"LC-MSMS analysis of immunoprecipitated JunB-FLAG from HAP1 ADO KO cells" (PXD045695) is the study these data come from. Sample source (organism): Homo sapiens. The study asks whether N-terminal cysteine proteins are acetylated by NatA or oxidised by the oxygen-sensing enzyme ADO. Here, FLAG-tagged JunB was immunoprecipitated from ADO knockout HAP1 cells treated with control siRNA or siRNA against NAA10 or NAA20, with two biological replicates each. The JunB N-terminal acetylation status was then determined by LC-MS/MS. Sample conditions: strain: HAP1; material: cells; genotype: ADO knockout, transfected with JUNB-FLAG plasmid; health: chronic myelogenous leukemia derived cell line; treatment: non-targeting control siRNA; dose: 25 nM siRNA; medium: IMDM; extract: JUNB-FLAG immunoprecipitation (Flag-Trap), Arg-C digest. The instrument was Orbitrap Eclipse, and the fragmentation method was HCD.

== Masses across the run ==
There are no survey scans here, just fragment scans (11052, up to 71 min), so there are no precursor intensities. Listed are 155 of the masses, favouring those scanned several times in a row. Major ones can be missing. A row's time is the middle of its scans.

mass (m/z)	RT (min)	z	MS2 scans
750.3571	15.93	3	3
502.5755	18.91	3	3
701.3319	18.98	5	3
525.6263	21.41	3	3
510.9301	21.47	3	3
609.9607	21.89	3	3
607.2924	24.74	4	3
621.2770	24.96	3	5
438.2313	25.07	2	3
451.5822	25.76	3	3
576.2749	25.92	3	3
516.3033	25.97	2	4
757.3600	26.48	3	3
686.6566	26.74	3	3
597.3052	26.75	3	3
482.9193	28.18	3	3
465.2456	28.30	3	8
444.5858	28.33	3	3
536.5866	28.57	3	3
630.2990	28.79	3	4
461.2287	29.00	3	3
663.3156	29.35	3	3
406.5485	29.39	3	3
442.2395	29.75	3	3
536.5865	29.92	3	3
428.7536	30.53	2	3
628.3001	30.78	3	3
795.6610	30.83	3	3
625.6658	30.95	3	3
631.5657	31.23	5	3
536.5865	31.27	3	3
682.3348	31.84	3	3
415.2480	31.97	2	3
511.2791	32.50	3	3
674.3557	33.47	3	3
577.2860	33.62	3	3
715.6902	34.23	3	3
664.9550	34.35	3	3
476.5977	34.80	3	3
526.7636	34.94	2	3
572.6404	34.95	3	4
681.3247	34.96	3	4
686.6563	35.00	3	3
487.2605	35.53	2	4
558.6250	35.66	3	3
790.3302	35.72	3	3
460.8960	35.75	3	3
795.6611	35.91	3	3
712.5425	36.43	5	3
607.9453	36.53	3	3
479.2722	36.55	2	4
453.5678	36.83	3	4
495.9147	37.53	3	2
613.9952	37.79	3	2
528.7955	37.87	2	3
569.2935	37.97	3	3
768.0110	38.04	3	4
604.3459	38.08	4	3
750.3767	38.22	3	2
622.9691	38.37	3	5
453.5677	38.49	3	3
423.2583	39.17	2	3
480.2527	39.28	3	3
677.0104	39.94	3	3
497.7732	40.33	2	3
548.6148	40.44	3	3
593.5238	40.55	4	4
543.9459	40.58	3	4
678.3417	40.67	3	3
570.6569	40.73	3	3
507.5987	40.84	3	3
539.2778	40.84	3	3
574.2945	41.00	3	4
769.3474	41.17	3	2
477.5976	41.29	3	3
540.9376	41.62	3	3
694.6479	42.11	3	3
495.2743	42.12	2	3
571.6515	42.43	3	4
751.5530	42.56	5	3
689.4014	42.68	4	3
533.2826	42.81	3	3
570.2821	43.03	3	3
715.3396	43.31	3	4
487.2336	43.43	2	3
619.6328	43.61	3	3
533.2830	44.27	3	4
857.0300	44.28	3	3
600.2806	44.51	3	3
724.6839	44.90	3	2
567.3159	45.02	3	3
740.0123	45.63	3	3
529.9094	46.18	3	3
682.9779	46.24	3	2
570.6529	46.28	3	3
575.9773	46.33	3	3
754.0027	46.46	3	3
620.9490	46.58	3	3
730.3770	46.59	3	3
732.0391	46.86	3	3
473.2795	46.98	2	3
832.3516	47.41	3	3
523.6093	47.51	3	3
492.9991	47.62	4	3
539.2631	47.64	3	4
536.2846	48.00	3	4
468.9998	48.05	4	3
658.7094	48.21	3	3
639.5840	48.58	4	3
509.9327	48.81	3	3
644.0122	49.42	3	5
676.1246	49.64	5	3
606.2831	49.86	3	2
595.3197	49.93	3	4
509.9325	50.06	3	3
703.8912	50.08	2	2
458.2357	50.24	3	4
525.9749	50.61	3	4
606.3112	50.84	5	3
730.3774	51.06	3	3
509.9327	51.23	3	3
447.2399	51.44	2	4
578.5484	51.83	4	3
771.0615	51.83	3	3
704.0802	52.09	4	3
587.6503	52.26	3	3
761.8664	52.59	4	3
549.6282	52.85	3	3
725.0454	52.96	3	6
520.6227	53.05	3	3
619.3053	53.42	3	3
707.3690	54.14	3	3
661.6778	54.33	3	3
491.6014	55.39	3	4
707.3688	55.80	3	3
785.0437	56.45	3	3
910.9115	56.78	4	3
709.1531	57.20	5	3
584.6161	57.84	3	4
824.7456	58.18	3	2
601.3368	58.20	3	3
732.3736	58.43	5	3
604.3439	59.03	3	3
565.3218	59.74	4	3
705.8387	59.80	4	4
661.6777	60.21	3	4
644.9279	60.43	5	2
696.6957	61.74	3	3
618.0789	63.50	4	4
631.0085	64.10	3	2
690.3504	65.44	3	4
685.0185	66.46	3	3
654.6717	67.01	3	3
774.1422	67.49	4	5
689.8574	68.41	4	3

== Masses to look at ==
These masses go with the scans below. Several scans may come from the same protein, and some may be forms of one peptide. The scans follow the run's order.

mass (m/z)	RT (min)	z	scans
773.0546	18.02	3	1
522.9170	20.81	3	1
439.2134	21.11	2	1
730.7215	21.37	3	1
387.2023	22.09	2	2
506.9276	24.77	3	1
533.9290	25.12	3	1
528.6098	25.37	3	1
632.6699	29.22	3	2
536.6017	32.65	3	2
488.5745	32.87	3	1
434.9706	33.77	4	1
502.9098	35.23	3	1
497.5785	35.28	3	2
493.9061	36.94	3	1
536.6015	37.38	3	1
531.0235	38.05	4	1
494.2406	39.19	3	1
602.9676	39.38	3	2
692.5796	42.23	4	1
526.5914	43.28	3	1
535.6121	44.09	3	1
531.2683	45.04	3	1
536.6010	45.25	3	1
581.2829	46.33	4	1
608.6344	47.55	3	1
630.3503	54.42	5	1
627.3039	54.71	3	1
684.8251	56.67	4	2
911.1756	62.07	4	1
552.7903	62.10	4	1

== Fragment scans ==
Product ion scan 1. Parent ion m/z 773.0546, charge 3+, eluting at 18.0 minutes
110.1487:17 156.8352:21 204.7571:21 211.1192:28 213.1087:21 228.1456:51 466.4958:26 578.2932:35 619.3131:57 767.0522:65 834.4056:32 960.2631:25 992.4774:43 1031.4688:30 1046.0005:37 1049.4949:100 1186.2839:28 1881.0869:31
Labelled peaks: 619.3131 y6, 834.4056 y8, 992.4774 y10, 1049.4949 y11, 228.1456 b2, 578.2932 b12²⁺, 211.1192 b2-NH3, 767.0522 precursor-H2O³⁺
Top candidate: ARPPSGSSKATDLGGTSQAGTSQR
Assignment confidence: strong
From: Zinc finger CCCH-type antiviral protein 1 (ZC3HAV1, Q7Z2W4)

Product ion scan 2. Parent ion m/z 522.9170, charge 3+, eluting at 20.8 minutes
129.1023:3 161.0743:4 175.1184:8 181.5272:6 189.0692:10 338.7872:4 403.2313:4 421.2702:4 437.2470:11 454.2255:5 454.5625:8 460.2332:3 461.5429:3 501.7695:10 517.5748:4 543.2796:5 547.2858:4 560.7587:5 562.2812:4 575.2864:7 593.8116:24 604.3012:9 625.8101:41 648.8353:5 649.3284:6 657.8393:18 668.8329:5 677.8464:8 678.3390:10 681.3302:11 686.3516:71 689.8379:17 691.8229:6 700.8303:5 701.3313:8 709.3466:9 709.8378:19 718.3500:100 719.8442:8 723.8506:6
Labelled peaks: 175.1184 y1, 403.2313 y3, 547.2858 y5, 604.3012 y6, 437.2470 y8²⁺, 501.7695 y9²⁺, 575.2864 y10²⁺, 625.8101 y11²⁺, 689.8379 y12²⁺, 718.3500 y13²⁺, 189.0692 b2, 593.8116 y11-CH4SO²⁺, 657.8393 y12-CH4SO²⁺, 681.3302 y12-NH3²⁺, 686.3516 y13-CH4SO²⁺, 709.3466 y13-H2O²⁺, 709.8378 y13-NH3²⁺, 161.0743 a2
Top candidate: MGQTM[Oxidation]ERIGSGVER
Assignment confidence: very strong
From: Heterogeneous nuclear ribonucleoprotein M (HNRNPM, P52272)

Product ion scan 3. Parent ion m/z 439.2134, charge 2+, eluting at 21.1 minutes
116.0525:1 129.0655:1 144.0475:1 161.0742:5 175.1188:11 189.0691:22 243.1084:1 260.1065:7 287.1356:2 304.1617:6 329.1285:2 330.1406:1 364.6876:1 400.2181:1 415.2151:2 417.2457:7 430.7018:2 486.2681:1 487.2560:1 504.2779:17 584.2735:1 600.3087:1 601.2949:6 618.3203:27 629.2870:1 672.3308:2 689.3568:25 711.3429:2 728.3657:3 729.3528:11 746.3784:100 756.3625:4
Labelled peaks: 175.1188 y1, 304.1617 y2, 417.2457 y3, 504.2779 y4, 618.3203 y5, 689.3568 y6, 746.3784 y7, 189.0691 b2, 260.1065 b3, 287.1356 y2-NH3, 400.2181 y3-NH3, 486.2681 y4-H2O, 487.2560 y4-NH3, 600.3087 y5-H2O, 601.2949 y5-NH3, 672.3308 y6-NH3, 728.3657 y7-H2O, 729.3528 y7-NH3, 364.6876 y7-H2O²⁺, 161.0742 a2, 430.7018 precursor-NH3²⁺, 129.0655 internal-GA, 243.1084 internal-GAN, 330.1406 internal-GANS
Top candidate: MGANSLER
Assignment confidence: very strong
From: Heterogeneous nuclear ribonucleoprotein M (HNRNPM, P52272)

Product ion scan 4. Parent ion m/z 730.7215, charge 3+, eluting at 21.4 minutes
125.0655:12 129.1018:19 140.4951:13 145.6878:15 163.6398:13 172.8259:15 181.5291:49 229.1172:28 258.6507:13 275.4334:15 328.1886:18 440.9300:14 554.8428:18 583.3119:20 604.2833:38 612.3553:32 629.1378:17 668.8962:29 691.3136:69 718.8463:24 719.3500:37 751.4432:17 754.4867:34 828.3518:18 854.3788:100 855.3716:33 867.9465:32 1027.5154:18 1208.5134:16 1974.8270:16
Labelled peaks: 604.2833 y8, 691.3136 y9, 854.3788 y10, 718.8463 y15²⁺, 867.9465 y18²⁺, 229.1172 b2, 328.1886 b3, 754.4867 b7, 554.8428 b10²⁺, 612.3553 b11²⁺, 668.8962 b12²⁺, 583.3119 internal-PKEDI, 719.3500 y15²⁺+i
Top candidate: VEVKKAVPKEDIYSGGGGGGSR
Assignment confidence: strong
From: Heterogeneous nuclear ribonucleoprotein A0 (HNRNPA0, Q13151)

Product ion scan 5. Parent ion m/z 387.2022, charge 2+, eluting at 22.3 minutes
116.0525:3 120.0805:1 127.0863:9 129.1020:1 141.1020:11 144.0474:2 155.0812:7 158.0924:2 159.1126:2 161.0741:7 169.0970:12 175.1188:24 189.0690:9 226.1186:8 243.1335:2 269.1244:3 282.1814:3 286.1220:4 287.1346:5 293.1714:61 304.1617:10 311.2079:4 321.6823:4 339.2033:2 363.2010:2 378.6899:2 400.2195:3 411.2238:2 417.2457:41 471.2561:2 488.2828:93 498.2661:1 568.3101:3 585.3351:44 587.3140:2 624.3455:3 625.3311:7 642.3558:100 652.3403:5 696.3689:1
Labelled peaks: 175.1188 y1, 304.1617 y2, 417.2457 y3, 488.2828 y4, 585.3351 y5, 293.1714 y5²⁺, 642.3558 y6, 321.6823 y6²⁺, 189.0690 b2, 286.1220 b3, 158.0924 y1-NH3, 287.1346 y2-NH3, 400.2195 y3-NH3, 471.2561 y4-NH3, 568.3101 y5-NH3, 624.3455 y6-H2O, 625.3311 y6-NH3, 161.0741 a2, 378.6899 precursor-NH3²⁺, 127.0863 internal-GP-CO, 141.1020 internal-PA-CO, 155.0812 internal-GP, 169.0970 internal-PA, 226.1186 internal-GPA, 243.1335 internal-IE, 282.1814 internal-PAI, 339.2033 internal-GPAI, 411.2238 internal-PAIE
Top candidate: MGPAIER
Assignment confidence: very strong
From: Heterogeneous nuclear ribonucleoprotein M (HNRNPM, P52272) (or a close relative)

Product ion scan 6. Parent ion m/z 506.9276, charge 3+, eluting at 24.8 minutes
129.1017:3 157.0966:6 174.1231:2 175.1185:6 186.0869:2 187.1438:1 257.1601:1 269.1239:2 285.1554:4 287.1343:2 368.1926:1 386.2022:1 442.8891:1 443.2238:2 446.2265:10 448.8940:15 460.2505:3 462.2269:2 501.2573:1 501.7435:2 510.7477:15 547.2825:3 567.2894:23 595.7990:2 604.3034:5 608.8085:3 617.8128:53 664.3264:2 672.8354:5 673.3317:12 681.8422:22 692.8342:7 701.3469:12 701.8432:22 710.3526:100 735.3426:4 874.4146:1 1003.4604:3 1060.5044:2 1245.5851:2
Labelled peaks: 175.1185 y1, 460.2505 y4, 547.2825 y5, 604.3034 y6, 735.3426 y7, 446.2265 y8²⁺, 510.7477 y9²⁺, 567.2894 y10²⁺, 617.8128 y11²⁺, 681.8422 y12²⁺, 710.3526 y13²⁺, 157.0966 b2, 285.1554 b3, 386.2022 b4, 672.8354 b13²⁺, 287.1343 y2-NH3, 443.2238 y4-NH3, 874.4146 y8-NH3, 1003.4604 y9-NH3, 501.7435 y9-H2O²⁺, 608.8085 y11-H2O²⁺, 673.3317 y12-NH3²⁺, 701.3469 y13-H2O²⁺, 701.8432 y13-NH3²⁺, 368.1926 b4-H2O, 129.1017 a2, 257.1601 a3, 186.0869 internal-GQ
Top candidate: VGQTIERMGSGVER
Assignment confidence: very strong
From: Heterogeneous nuclear ribonucleoprotein M (HNRNPM, P52272)

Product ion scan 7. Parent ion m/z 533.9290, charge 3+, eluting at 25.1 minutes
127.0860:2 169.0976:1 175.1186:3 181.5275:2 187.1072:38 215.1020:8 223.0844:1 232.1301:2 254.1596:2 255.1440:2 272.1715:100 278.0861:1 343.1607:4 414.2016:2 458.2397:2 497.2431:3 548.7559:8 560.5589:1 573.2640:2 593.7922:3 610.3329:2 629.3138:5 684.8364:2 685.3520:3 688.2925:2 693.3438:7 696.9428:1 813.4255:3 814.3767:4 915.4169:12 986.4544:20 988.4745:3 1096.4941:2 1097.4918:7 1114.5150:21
Labelled peaks: 175.1186 y1, 272.1715 y2, 458.2397 y4, 573.2640 y5, 688.2925 y6, 593.7922 y11²⁺, 629.3138 y12²⁺, 693.3438 y13²⁺, 215.1020 b2, 343.1607 b3, 414.2016 b4, 254.1596 y2-H2O, 255.1440 y2-NH3, 684.8364 y13-NH3²⁺, 497.2431 b5-H2O, 187.1072 a2
Top candidate: DVQATGRIADDADPR
Assignment confidence: very strong
From: Zinc finger CCCH-type antiviral protein 1 (ZC3HAV1, Q7Z2W4)

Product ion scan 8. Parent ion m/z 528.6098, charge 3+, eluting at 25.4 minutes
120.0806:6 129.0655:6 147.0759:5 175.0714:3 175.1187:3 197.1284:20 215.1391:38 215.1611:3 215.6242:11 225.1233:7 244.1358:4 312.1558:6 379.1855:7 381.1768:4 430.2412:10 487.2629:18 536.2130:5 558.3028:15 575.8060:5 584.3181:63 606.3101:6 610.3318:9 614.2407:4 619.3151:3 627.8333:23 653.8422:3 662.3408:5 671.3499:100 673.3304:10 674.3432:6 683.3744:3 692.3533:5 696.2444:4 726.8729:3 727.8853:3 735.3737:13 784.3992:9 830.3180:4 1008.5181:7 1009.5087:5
Labelled peaks: 175.1187 y1, 430.2412 y4, 215.6242 y4²⁺, 487.2629 y5, 244.1358 y5²⁺, 558.3028 y6, 673.3304 y7, 584.3181 y11²⁺, 627.8333 y12²⁺, 671.3499 y13²⁺, 727.8853 y14²⁺, 575.8060 y11-NH3²⁺, 619.3151 y12-NH3²⁺, 662.3408 y13-H2O²⁺, 225.1233 b2-H2O, 312.1558 b3-H2O, 1008.5181 b9-H2O, 1009.5087 b9-NH3, 215.1391 a2, 129.0655 internal-AG, 147.0759 internal-SS-CO, 175.0714 internal-SS, 610.3318 internal-PRIQD
Top candidate: EISSPRIQDAGPASR
Assignment confidence: very strong
From: Zinc finger CCCH-type antiviral protein 1 (ZC3HAV1, Q7Z2W4)

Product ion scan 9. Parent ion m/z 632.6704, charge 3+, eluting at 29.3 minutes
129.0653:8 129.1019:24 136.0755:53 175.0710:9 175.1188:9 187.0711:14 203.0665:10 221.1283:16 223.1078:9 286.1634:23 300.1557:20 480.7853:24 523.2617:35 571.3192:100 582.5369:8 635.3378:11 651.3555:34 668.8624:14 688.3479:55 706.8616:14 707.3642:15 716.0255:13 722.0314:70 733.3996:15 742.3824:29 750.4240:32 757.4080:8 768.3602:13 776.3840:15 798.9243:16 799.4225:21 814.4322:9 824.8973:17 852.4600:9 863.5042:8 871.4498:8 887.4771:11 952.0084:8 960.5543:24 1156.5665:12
Labelled peaks: 175.1188 y1, 571.3192 y5, 286.1634 y5²⁺, 814.4322 y8, 1156.5665 y14, 706.8616 y16²⁺, 742.3824 y17²⁺, 798.9243 y18²⁺, 187.0711 b2, 300.1557 b3, 707.3642 y16²⁺+i, 799.4225 y18²⁺+i
Top candidate: GEIIAKQGGGGGGGSVPGIER
Assignment confidence: very strong
From: Heterogeneous nuclear ribonucleoprotein M (HNRNPM, P52272)

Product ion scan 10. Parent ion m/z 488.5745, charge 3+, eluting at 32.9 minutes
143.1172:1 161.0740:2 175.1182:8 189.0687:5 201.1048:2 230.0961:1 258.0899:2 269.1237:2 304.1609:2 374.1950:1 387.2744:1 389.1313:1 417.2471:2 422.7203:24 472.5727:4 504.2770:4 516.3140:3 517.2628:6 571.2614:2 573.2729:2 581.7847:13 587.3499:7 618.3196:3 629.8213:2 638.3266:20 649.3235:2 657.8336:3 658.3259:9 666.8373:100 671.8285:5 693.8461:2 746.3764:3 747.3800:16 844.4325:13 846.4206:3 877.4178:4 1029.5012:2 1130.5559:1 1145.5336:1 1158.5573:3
Compared with scan 3, this peptide measures about 586.29 Da heavier. The peaks in common include that scan's b2, y1, y2, y3, y4, y5 and y7.
Labelled peaks: 175.1182 y1, 304.1609 y2, 417.2471 y3, 504.2770 y4, 618.3196 y5, 746.3764 y7, 877.4178 y8, 517.2628 y9²⁺, 581.7847 y10²⁺, 638.3266 y11²⁺, 666.8373 y12²⁺, 189.0687 b2, 1145.5336 y10-NH3, 573.2729 y10-NH3²⁺, 657.8336 y12-H2O²⁺, 658.3259 y12-NH3²⁺, 161.0740 a2
Top candidate: MGLERMGANSLER
Assignment confidence: very strong
From: Heterogeneous nuclear ribonucleoprotein M (HNRNPM, P52272)
Further peaks fit a co-eluting peptide: MPC[Carbamidomethyl]AELVR/2 at m/z 488.24, with 389.1313 b3, 516.3140 y4, 587.3499 y5, 747.3800 y6, 844.4325 y7

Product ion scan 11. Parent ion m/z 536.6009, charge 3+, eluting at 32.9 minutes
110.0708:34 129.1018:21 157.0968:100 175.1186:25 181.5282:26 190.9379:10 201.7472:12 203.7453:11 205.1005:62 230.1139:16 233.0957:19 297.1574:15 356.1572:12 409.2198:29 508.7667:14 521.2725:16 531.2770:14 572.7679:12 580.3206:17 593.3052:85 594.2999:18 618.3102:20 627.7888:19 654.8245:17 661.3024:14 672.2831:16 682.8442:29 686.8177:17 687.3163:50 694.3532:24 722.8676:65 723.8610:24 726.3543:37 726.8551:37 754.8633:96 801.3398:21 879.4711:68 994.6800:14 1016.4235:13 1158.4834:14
Labelled peaks: 175.1186 y1, 618.3102 y10²⁺, 682.8442 y11²⁺, 726.3543 y12²⁺, 754.8633 y13²⁺, 157.0968 b2, 694.3532 y12-CH4SO²⁺, 722.8676 y13-CH4SO²⁺, 129.1018 a2, 726.8551 y12²⁺+i
Top candidate: VGSEIERMGLVM[Oxidation]DR
Assignment confidence: weak
Not ruled out: VGSEIERM[Oxidation]GLVMDR [very weak]
From: Heterogeneous nuclear ribonucleoprotein M (HNRNPM, P52272)

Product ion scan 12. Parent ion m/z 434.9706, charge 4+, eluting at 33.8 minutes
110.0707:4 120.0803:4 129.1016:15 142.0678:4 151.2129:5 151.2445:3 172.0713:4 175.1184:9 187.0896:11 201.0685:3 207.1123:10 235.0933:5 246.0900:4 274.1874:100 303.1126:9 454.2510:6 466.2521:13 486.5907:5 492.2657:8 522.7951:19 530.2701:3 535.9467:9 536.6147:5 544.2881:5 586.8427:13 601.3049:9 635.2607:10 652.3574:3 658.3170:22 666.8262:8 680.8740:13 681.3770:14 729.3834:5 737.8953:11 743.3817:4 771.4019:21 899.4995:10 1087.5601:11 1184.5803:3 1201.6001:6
Labelled peaks: 175.1184 y1, 274.1874 y2, 466.2521 y8²⁺, 522.7951 y9²⁺, 586.8427 y10²⁺, 652.3574 y11²⁺, 680.8740 y12²⁺, 454.2510 y12³⁺, 737.8953 y13²⁺, 492.2657 y13³⁺, 535.9467 y14³⁺, 729.3834 y13-NH3²⁺, 235.0933 a2, 172.0713 internal-NG, 246.0900 internal-MN, 303.1126 internal-MNG, 681.3770 y12²⁺+i
Top candidate: MMNGMKLSGREIDVR
Assignment confidence: very strong
From: Heterogeneous nuclear ribonucleoprotein M (HNRNPM, P52272)

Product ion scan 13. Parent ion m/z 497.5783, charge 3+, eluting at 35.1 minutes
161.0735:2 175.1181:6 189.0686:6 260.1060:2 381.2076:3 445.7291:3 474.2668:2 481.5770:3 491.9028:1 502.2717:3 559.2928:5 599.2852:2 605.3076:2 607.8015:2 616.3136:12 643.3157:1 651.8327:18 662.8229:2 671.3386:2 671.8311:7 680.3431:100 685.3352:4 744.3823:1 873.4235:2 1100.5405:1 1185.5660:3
Labelled peaks: 175.1181 y1, 474.2668 y4, 605.3076 y5, 381.2076 y6²⁺, 445.7291 y7²⁺, 502.2717 y8²⁺, 559.2928 y9²⁺, 616.3136 y10²⁺, 651.8327 y11²⁺, 680.3431 y12²⁺, 189.0686 b2, 260.1060 b3, 744.3823 y6-NH3, 873.4235 y7-NH3, 607.8015 y10-NH3²⁺, 643.3157 y11-NH3²⁺, 671.3386 y12-H2O²⁺, 671.8311 y12-NH3²⁺, 161.0735 a2, 491.9028 precursor-NH3³⁺
Top candidate: MGANNLERMGLER
Assignment confidence: very strong
From: Heterogeneous nuclear ribonucleoprotein M (HNRNPM, P52272)

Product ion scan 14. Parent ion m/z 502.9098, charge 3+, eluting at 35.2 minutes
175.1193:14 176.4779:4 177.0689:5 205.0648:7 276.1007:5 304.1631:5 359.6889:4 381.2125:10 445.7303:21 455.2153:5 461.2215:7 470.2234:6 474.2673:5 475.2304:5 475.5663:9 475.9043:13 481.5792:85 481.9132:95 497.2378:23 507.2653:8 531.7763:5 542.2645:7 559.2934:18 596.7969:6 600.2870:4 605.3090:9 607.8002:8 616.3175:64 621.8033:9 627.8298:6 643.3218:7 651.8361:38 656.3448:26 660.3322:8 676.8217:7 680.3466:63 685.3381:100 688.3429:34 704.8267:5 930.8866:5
Against scan 13, this peptide measures about 15.99 Da heavier. Recurring here: scan 13's y4, y5, y6²⁺, y7²⁺, y9²⁺, y10²⁺, y11²⁺ and y12²⁺. Shifted by that mass: scan 13's b2 to 205.0648, b3 to 276.1007.
Labelled peaks: 175.1193 y1, 304.1631 y2, 474.2673 y4, 605.3090 y5, 381.2125 y6²⁺, 445.7303 y7²⁺, 559.2934 y9²⁺, 616.3175 y10²⁺, 651.8361 y11²⁺, 680.3466 y12²⁺, 205.0648 b2, 276.1007 b3, 607.8002 y10-NH3²⁺, 643.3218 y11-NH3²⁺, 177.0689 a2, 481.5792 precursor-CH4SO³⁺, 497.2378 precursor-NH3³⁺, 481.9132 precursor-CH4SO³⁺+i
Top candidate: M[Oxidation]GANNLERMGLER
Assignment confidence: very strong
From: Heterogeneous nuclear ribonucleoprotein M (HNRNPM, P52272)

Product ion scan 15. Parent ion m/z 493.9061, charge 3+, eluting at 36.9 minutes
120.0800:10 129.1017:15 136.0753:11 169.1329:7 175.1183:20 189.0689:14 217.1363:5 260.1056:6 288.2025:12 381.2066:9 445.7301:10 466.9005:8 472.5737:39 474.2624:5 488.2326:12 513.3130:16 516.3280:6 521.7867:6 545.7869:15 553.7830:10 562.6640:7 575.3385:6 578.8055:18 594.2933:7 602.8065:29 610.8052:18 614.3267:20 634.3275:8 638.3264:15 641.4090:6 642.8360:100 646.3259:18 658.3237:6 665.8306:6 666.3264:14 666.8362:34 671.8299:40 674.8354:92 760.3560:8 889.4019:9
Against scan 3, this peptide measures about 602.28 Da heavier. Recurring here: that scan's b2, b3 and y1.
Labelled peaks: 175.1183 y1, 474.2624 y4, 553.7830 y9²⁺, 610.8052 y10²⁺, 646.3259 y11²⁺, 674.8354 y12²⁺, 189.0689 b2, 260.1056 b3, 521.7867 y9-CH4SO²⁺, 578.8055 y10-CH4SO²⁺, 614.3267 y11-CH4SO²⁺, 642.8360 y12-CH4SO²⁺, 665.8306 y12-H2O²⁺, 666.3264 y12-NH3²⁺, 472.5737 precursor-CH4SO³⁺, 488.2326 precursor-NH3³⁺
Top candidate: MGANSLERM[Oxidation]GLER
Assignment confidence: strong
Not ruled out: M[Oxidation]GANSLERMGLER [very weak]
From: Heterogeneous nuclear ribonucleoprotein M (HNRNPM, P52272)

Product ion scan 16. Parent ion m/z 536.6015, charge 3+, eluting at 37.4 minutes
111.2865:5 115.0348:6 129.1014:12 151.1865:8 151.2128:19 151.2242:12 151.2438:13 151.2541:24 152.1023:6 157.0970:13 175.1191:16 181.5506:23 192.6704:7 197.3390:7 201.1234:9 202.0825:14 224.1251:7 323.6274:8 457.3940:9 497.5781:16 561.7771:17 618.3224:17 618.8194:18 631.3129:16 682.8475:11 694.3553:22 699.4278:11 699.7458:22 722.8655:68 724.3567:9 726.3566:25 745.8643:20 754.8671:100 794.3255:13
Labelled peaks: 175.1191 y1, 561.7771 y9²⁺, 618.3224 y10²⁺, 682.8475 y11²⁺, 726.3566 y12²⁺, 754.8671 y13²⁺, 157.0970 b2, 631.3129 y5-H2O, 694.3553 y12-CH4SO²⁺, 722.8655 y13-CH4SO²⁺, 745.8643 y13-H2O²⁺, 129.1014 a2, 618.8194 y10²⁺+i
Top candidate: VGSEIERMGLVM[Oxidation]DR
Assignment confidence: weak
Not ruled out: VGSEIERM[Oxidation]GLVMDR [weak]
From: Heterogeneous nuclear ribonucleoprotein M (HNRNPM, P52272)

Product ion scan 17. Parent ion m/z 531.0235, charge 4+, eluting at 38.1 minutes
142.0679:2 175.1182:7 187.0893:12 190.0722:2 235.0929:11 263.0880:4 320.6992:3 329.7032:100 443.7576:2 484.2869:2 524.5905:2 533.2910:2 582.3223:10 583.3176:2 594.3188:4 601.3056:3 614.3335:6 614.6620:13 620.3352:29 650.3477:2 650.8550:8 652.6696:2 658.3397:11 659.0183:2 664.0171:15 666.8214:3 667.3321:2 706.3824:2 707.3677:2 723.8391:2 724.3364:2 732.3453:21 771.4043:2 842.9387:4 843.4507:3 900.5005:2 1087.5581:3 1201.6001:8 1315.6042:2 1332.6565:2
Against scan 12, the neutral mass is about 384.21 Da heavier. The peaks in common include that scan's y1. Shifted by that mass, divided by the ion's charge: scan 12's y12³⁺ to 582.3223 (y15³⁺ here), y13³⁺ to 620.3352 (y16³⁺ here), y14³⁺ to 664.0171 (y17³⁺ here).
Labelled peaks: 175.1182 y1, 329.7032 y5²⁺, 443.7576 y7²⁺, 582.3223 y15³⁺, 620.3352 y16³⁺, 664.0171 y17³⁺, 263.0880 b2, 732.3453 b13²⁺, 320.6992 y5-H2O²⁺, 706.3824 y12-NH3²⁺, 723.8391 b13-NH3²⁺, 235.0929 a2, 484.2869 internal-IDVR, 724.3364 b13-NH3²⁺+i
Top candidate: MMNGMKLSGREIDVRIDR
Assignment confidence: strong
From: Heterogeneous nuclear ribonucleoprotein M (HNRNPM, P52272)

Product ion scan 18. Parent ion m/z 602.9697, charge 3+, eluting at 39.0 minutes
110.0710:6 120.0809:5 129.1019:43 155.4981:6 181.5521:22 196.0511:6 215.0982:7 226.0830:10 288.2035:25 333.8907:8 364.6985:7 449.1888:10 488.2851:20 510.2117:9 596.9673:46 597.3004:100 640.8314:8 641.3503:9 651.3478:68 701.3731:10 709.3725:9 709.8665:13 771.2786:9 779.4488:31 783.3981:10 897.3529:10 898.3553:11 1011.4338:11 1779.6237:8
Labelled peaks: 288.2035 y2, 488.2851 y4, 651.3478 y5, 779.4488 y6, 640.8314 y10²⁺, 709.3725 y11²⁺, 226.0830 b2-NH3, 510.2117 b4-NH3, 897.3529 b7-H2O, 898.3553 b7-NH3, 449.1888 b7-H2O²⁺, 1011.4338 b8-NH3, 596.9673 precursor-H2O³⁺, 597.3004 precursor-NH3³⁺, 110.0710 imm(H), 120.0809 imm(F)
Top candidate: QNFHMEQLKYAELR
Assignment confidence: strong
From: SWI/SNF complex subunit SMARCC1 (SMARCC1, Q92922)

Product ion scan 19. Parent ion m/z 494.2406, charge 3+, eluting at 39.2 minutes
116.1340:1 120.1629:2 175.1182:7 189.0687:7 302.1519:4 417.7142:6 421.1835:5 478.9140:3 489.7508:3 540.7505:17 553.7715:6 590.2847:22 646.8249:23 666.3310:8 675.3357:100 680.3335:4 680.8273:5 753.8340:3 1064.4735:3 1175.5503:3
Labelled peaks: 175.1182 y1, 417.7142 y7²⁺, 540.7505 y9²⁺, 590.2847 y10²⁺, 646.8249 y11²⁺, 675.3357 y12²⁺, 189.0687 b2, 302.1519 b3, 666.3310 y12-H2O²⁺
Top candidate: MGLVMDRMGSVER
Assignment confidence: very strong
From: Heterogeneous nuclear ribonucleoprotein M (HNRNPM, P52272)

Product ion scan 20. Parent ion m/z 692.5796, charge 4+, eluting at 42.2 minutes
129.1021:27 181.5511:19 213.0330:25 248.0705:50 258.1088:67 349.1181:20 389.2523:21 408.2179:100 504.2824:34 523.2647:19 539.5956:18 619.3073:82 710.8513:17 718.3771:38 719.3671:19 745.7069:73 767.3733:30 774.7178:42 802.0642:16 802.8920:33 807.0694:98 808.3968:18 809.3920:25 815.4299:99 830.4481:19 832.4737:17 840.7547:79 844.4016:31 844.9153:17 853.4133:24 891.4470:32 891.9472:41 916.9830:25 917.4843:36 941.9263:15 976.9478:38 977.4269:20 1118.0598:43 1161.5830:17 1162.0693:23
Labelled peaks: 389.2523 y3, 504.2824 y4, 619.3073 y5, 718.3771 y6, 815.4299 y7, 408.2179 y7²⁺, 891.4470 y16²⁺, 1118.0598 y20²⁺, 745.7069 y20³⁺, 1161.5830 y21²⁺, 774.7178 y21³⁺, 807.0694 y22³⁺, 840.7547 y23³⁺, 248.0705 b2, 349.1181 b3, 976.9478 b18²⁺, 891.9472 y16²⁺+i
Top candidate: SC[Carbamidomethyl]TPSPDQISHRASLEDAPVDDLTR
Assignment confidence: strong
From: Zinc finger CCCH-type antiviral protein 1 (ZC3HAV1, Q7Z2W4)

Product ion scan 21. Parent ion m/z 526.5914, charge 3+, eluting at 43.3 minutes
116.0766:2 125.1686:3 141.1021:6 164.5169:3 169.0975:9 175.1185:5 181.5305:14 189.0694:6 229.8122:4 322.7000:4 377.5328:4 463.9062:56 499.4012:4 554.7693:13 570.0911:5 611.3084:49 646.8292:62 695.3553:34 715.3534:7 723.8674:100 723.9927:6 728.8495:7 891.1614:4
Against scan 5, the neutral mass is about 804.36 Da heavier. The peaks in common include scan 5's b2 and y1. Moved by the same mass, divided by the ion's charge: that scan's y5²⁺ to 695.3553 (y12²⁺ here), y6²⁺ to 723.8674 (y13²⁺ here).
Labelled peaks: 175.1185 y1, 554.7693 y9²⁺, 611.3084 y10²⁺, 646.8292 y11²⁺, 695.3553 y12²⁺, 463.9062 y12³⁺, 723.8674 y13²⁺, 189.0694 b2, 715.3534 y13-NH3²⁺, 141.1021 internal-PA-CO, 169.0975 internal-PA
Top candidate: MGPAIERMGLSMER
Assignment confidence: strong
From: Heterogeneous nuclear ribonucleoprotein M (HNRNPM, P52272)

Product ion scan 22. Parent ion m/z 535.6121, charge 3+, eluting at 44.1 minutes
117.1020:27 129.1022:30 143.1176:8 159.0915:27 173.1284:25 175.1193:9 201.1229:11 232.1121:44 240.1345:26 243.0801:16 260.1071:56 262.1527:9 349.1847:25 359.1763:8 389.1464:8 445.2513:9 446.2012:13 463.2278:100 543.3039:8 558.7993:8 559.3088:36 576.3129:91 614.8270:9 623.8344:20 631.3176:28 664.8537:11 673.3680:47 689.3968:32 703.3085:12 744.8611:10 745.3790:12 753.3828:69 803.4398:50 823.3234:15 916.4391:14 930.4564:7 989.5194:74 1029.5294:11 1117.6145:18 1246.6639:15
Labelled peaks: 175.1193 y1, 262.1527 y2, 349.1847 y3, 463.2278 y4, 576.3129 y5, 689.3968 y6, 803.4398 y7, 989.5194 y8, 1117.6145 y9, 559.3088 y9²⁺, 1246.6639 y10, 623.8344 y10²⁺, 673.3680 y11²⁺, 753.3828 y12²⁺, 260.1071 b2, 359.1763 b3, 916.4391 b7, 1029.5294 b8, 446.2012 y4-NH3, 614.8270 y10-H2O²⁺, 664.8537 y11-NH3²⁺, 159.0915 imm(W)
Top candidate: VC[Carbamidomethyl]VEKWNLLNSSR
Assignment confidence: very strong
From: Eukaryotic elongation factor 2 kinase (EEF2K, O00418)

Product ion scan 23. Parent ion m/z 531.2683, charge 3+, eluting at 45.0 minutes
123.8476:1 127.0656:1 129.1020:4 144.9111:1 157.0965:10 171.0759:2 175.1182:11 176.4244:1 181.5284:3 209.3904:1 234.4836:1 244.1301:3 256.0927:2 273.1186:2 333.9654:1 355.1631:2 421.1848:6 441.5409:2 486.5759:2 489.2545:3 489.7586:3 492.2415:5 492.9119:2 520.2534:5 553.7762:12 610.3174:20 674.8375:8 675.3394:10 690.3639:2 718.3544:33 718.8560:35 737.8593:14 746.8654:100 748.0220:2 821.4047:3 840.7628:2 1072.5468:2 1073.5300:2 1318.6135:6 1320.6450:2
Labelled peaks: 175.1182 y1, 421.1848 y3, 520.2534 y4, 690.3639 y6, 821.4047 y7, 489.2545 y8²⁺, 553.7762 y9²⁺, 610.3174 y10²⁺, 674.8375 y11²⁺, 718.3544 y12²⁺, 746.8654 y13²⁺, 157.0965 b2, 244.1301 b3, 1072.5468 b10, 273.1186 y2-NH3, 737.8593 y13-H2O²⁺, 355.1631 b4-H2O, 129.1020 a2, 489.7586 y8²⁺+i, 675.3394 y11²⁺+i, 718.8560 y12²⁺+i
Top candidate: VGSEIERMGLVMDR
Assignment confidence: very strong
From: Heterogeneous nuclear ribonucleoprotein M (HNRNPM, P52272)

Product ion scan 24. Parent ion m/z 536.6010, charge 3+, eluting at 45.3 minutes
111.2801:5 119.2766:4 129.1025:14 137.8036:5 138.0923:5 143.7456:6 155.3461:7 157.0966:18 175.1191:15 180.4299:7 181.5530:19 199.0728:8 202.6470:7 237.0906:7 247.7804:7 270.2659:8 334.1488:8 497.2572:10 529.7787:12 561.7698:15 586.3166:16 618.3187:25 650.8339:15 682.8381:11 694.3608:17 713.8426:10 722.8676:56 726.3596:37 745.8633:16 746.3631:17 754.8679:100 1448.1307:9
Relative to scan 23, this peptide measures about 16.00 Da heavier. The peaks in common include scan 23's b2 and y1. Shifted by that mass, divided by the ion's charge: scan 23's y8²⁺ to 497.2572, y9²⁺ to 561.7698, y10²⁺ to 618.3187, y11²⁺ to 682.8381, y12²⁺ to 726.3596.
Labelled peaks: 175.1191 y1, 497.2572 y8²⁺, 561.7698 y9²⁺, 618.3187 y10²⁺, 682.8381 y11²⁺, 726.3596 y12²⁺, 754.8679 y13²⁺, 157.0966 b2, 586.3166 b11²⁺, 529.7787 y9-CH4SO²⁺, 694.3608 y12-CH4SO²⁺, 722.8676 y13-CH4SO²⁺, 745.8633 y13-H2O²⁺, 746.3631 y13-NH3²⁺, 650.8339 b12-H2O²⁺, 129.1025 a2
Top candidate: VGSEIERMGLVM[Oxidation]DR
Assignment confidence: moderate
Not ruled out: VGSEIERM[Oxidation]GLVMDR [very weak]
From: Heterogeneous nuclear ribonucleoprotein M (HNRNPM, P52272)

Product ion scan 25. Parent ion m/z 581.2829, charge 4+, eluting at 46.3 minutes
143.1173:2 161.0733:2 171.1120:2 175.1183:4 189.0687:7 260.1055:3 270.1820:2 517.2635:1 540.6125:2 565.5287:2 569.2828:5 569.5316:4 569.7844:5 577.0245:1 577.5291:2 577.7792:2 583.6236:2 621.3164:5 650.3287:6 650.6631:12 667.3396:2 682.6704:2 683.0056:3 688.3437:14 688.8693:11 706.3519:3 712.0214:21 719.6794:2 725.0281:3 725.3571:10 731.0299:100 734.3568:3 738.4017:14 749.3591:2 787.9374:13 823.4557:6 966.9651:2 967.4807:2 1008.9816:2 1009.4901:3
Compared with scan 10, the neutral mass is about 858.40 Da heavier. The peaks in common include that scan's b2, y1 and y9²⁺.
Labelled peaks: 175.1183 y1, 517.2635 y9²⁺, 540.6125 y14³⁺, 583.6236 y15³⁺, 621.3164 y16³⁺, 650.3287 y17³⁺, 688.3437 y18³⁺, 712.0214 y19³⁺, 731.0299 y20³⁺, 189.0687 b2, 260.1055 b3, 161.0733 a2, 577.0245 precursor-NH3⁴⁺, 143.1173 internal-GL-CO, 171.1120 internal-GL, 650.6631 y17³⁺+i
Top candidate: MGANSLERMGLERMGANSLER
Assignment confidence: strong
From: Heterogeneous nuclear ribonucleoprotein M (HNRNPM, P52272)

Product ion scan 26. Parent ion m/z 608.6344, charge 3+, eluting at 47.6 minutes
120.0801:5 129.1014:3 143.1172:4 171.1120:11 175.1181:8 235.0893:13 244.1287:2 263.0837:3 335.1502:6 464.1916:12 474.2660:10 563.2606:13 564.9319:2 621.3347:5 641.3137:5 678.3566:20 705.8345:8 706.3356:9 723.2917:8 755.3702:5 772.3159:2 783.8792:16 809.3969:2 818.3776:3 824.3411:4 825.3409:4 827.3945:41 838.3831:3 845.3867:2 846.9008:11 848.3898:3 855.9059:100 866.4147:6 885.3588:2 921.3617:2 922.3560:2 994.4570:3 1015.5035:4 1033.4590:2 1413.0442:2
Labelled peaks: 175.1181 y1, 474.2660 y4, 621.3347 y5, 678.3566 y6, 809.3969 y7, 866.4147 y8, 563.2606 y11²⁺, 641.3137 y12²⁺, 705.8345 y13²⁺, 755.3702 y14²⁺, 783.8792 y15²⁺, 827.3945 y16²⁺, 855.9059 y17²⁺, 171.1120 b2, 1015.5035 b11, 846.9008 y17-H2O²⁺, 143.1172 a2, 244.1287 internal-SGV, 120.0801 imm(F), 706.3356 y13²⁺+i
Top candidate: IGSGVERMGAGMGFGLER
Assignment confidence: very strong
From: Heterogeneous nuclear ribonucleoprotein M (HNRNPM, P52272)

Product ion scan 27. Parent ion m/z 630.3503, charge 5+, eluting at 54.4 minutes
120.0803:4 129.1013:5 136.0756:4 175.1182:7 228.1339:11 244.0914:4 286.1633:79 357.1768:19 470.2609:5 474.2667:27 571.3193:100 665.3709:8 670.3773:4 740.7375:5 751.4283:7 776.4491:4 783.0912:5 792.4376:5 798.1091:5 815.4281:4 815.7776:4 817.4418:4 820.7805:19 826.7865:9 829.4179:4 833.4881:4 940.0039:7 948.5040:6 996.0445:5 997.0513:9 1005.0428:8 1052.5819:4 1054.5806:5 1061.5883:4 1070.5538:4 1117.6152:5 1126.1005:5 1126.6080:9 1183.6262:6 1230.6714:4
Compared with scan 9, the neutral mass is about 1251.73 Da heavier. Recurring here: that scan's y1, y5 and y5²⁺.
Labelled peaks: 175.1182 y1, 474.2667 y4, 571.3193 y5, 286.1633 y5²⁺, 948.5040 y21²⁺, 228.1339 b2, 357.1768 b3, 470.2609 b4, 670.3773 b6, 776.4491 b14²⁺, 826.7865 b26³⁺, 1230.6714 b26-H2O²⁺, 244.0914 internal-NE
Top candidate: INEILSNALKRGEIIAKQGGGGGGGSVPGIER
Assignment confidence: strong
From: Heterogeneous nuclear ribonucleoprotein M (HNRNPM, P52272)

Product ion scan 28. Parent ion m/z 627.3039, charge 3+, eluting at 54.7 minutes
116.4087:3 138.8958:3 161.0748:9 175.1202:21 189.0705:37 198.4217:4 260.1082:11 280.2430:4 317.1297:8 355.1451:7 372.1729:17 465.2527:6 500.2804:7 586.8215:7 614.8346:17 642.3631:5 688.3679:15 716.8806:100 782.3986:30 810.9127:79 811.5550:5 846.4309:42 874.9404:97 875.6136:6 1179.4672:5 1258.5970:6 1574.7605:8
Labelled peaks: 175.1202 y1, 500.2804 y4, 642.3631 y6, 465.2527 y8²⁺, 614.8346 y11²⁺, 688.3679 y12²⁺, 716.8806 y13²⁺, 782.3986 y14²⁺, 810.9127 y15²⁺, 846.4309 y16²⁺, 874.9404 y17²⁺, 189.0705 b2, 260.1082 b3, 317.1297 b4, 161.0748 a2
Top candidate: MGAGMGFGLERMAAPIDR
Assignment confidence: very strong
From: Heterogeneous nuclear ribonucleoprotein M (HNRNPM, P52272)

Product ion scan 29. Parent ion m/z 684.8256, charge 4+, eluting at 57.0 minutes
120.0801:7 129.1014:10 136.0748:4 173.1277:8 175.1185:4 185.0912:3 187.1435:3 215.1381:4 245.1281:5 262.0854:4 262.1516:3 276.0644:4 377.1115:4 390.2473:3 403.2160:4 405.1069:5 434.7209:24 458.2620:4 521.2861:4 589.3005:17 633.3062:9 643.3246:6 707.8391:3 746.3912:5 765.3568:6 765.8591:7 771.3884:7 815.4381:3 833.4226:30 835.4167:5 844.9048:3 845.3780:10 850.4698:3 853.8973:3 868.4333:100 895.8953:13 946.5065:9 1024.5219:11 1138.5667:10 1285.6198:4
Labelled peaks: 175.1185 y1, 262.1516 y2, 390.2473 y3, 521.2861 y4, 771.3884 y6, 868.4333 y7, 434.7209 y7²⁺, 1024.5219 y9, 1138.5667 y10, 1285.6198 y11, 643.3246 y11²⁺, 707.8391 y12²⁺, 765.3568 y13²⁺, 845.3780 y14²⁺, 895.8953 y15²⁺, 458.2620 b4, 589.3005 b5, 833.4226 b7, 946.5065 b8, 245.1281 y2-NH3, 173.1277 a2, 185.0912 internal-PS, 187.1435 internal-IT-CO, 215.1381 internal-IT, 262.0854 internal-TC[Carbamidomethyl], 276.0644 internal-C[Carbamidomethyl]D, 377.1115 internal-TC[Carbamidomethyl]D, 405.1069 internal-C[Carbamidomethyl]DE, 120.0801 imm(F), 136.0748 imm(Y), 765.8591 y13²⁺+i
Top candidate: SIKEMPFITC[Carbamidomethyl]DEFNGVPSYMKSR
Assignment confidence: very strong
From: SKA complex subunit 1 (SKA1, Q96BD8)

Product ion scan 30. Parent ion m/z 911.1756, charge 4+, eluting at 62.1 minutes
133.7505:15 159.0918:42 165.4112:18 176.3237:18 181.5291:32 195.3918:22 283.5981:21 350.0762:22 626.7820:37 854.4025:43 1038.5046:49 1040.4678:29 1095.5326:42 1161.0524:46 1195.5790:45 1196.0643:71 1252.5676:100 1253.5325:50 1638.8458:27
Labelled peaks: 854.4025 y8, 1040.4678 y9, 1252.5676 y11, 626.7820 y11²⁺, 1038.5046 b18²⁺, 1195.5790 b21²⁺, 159.0918 imm(W)
Top candidate: DC[Carbamidomethyl]ISKKLERLESEDDSLGWGAPDWSTEAGFSR
Assignment confidence: weak
From: Mitogen-activated protein kinase kinase kinase 4 (MAP3K4, Q9Y6R4), if the peptide is right

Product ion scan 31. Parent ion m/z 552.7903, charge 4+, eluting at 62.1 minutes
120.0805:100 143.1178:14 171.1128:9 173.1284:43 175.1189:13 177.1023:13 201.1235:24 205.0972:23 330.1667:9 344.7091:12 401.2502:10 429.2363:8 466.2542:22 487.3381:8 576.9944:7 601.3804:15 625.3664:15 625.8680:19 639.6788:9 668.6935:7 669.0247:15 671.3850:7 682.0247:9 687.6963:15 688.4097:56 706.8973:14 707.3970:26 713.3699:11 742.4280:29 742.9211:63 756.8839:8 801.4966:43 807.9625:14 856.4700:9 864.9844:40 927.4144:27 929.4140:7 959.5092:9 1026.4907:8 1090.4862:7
Labelled peaks: 175.1189 y1, 487.3381 y4, 601.3804 y5, 688.4097 y6, 344.7091 y6²⁺, 801.4966 y7, 401.2502 y7²⁺, 742.4280 y13²⁺, 807.9625 y14²⁺, 864.9844 y15²⁺, 576.9944 y15³⁺, 639.6788 y17³⁺, 668.6935 y18³⁺, 687.6963 y19³⁺, 205.0972 b2, 671.3850 y6-NH3, 856.4700 y15-NH3²⁺, 177.1023 a2, 173.1284 internal-LS-CO, 201.1235 internal-LS, 120.0805 imm(F), 669.0247 y18³⁺+i
Top candidate: FGSGMNMGRINEILSNALKR
Assignment confidence: very strong
From: Heterogeneous nuclear ribonucleoprotein M (HNRNPM, P52272)

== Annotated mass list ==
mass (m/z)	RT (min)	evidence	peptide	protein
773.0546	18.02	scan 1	ARPPSGSSKATDLGGTSQAGTSQR	ZC3HAV1
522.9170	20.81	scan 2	MGQTM[Oxidation]ERIGSGVER	HNRNPM
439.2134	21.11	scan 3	MGANSLER	HNRNPM
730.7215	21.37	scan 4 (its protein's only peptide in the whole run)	VEVKKAVPKEDIYSGGGGGGSR	HNRNPA0 (rests on one peptide)
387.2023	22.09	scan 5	MGPAIER	HNRNPM (or a close relative)
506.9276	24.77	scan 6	VGQTIERMGSGVER	HNRNPM
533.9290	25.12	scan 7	DVQATGRIADDADPR	ZC3HAV1
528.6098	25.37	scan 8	EISSPRIQDAGPASR	ZC3HAV1
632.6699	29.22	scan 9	GEIIAKQGGGGGGGSVPGIER	HNRNPM
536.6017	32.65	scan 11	VGSEIERMGLVM[Oxidation]DR (site uncertain)	HNRNPM
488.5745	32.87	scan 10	MGLERMGANSLER	HNRNPM
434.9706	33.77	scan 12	MMNGMKLSGREIDVR	HNRNPM
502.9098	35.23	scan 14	M[Oxidation]GANNLERMGLER	HNRNPM
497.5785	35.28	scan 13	MGANNLERMGLER	HNRNPM
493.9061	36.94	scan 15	MGANSLERM[Oxidation]GLER (site uncertain)	HNRNPM
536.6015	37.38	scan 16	VGSEIERMGLVM[Oxidation]DR (site uncertain)	HNRNPM
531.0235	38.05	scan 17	MMNGMKLSGREIDVRIDR	HNRNPM
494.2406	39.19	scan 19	MGLVMDRMGSVER	HNRNPM
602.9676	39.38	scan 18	QNFHMEQLKYAELR	SMARCC1
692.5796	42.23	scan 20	SC[Carbamidomethyl]TPSPDQISHRASLEDAPVDDLTR	ZC3HAV1
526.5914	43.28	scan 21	MGPAIERMGLSMER	HNRNPM
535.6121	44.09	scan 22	VC[Carbamidomethyl]VEKWNLLNSSR	EEF2K
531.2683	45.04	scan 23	VGSEIERMGLVMDR	HNRNPM
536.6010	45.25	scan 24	VGSEIERMGLVM[Oxidation]DR (site uncertain)	HNRNPM
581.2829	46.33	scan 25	MGANSLERMGLERMGANSLER	HNRNPM
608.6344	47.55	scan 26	IGSGVERMGAGMGFGLER	HNRNPM
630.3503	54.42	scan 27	INEILSNALKRGEIIAKQGGGGGGGSVPGIER	HNRNPM
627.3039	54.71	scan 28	MGAGMGFGLERMAAPIDR	HNRNPM
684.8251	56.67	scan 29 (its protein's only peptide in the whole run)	SIKEMPFITC[Carbamidomethyl]DEFNGVPSYMKSR	SKA1 (rests on one peptide)
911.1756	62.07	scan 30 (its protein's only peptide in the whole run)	DC[Carbamidomethyl]ISKKLERLESEDDSLGWGAPDWSTEAGFSR (uncertain)	MAP3K4, if the peptide is right (rests on one peptide)
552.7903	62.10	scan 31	FGSGMNMGRINEILSNALKR	HNRNPM

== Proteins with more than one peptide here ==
- Scans 1, 7, 8 and 20: 4 peptides of Zinc finger CCCH-type antiviral protein 1 (ZC3HAV1, Q7Z2W4). These scans cover residues 271-295, 306-329 and 456-485 of its 902 residues.
- Scans 2, 3, 5, 6, 9, 10, 11, 12, 13, 14, 15, 16, 17, 19, 21, 23, 24, 25, 26, 27, 28 and 31: 18 peptides of Heterogeneous nuclear ribonucleoprotein M (HNRNPM, P52272). These scans cover residues 363-403, 430-449, 472-531, 558-591 and 711-728 of its 730 residues. 1 of the peptides could also come from a close relative.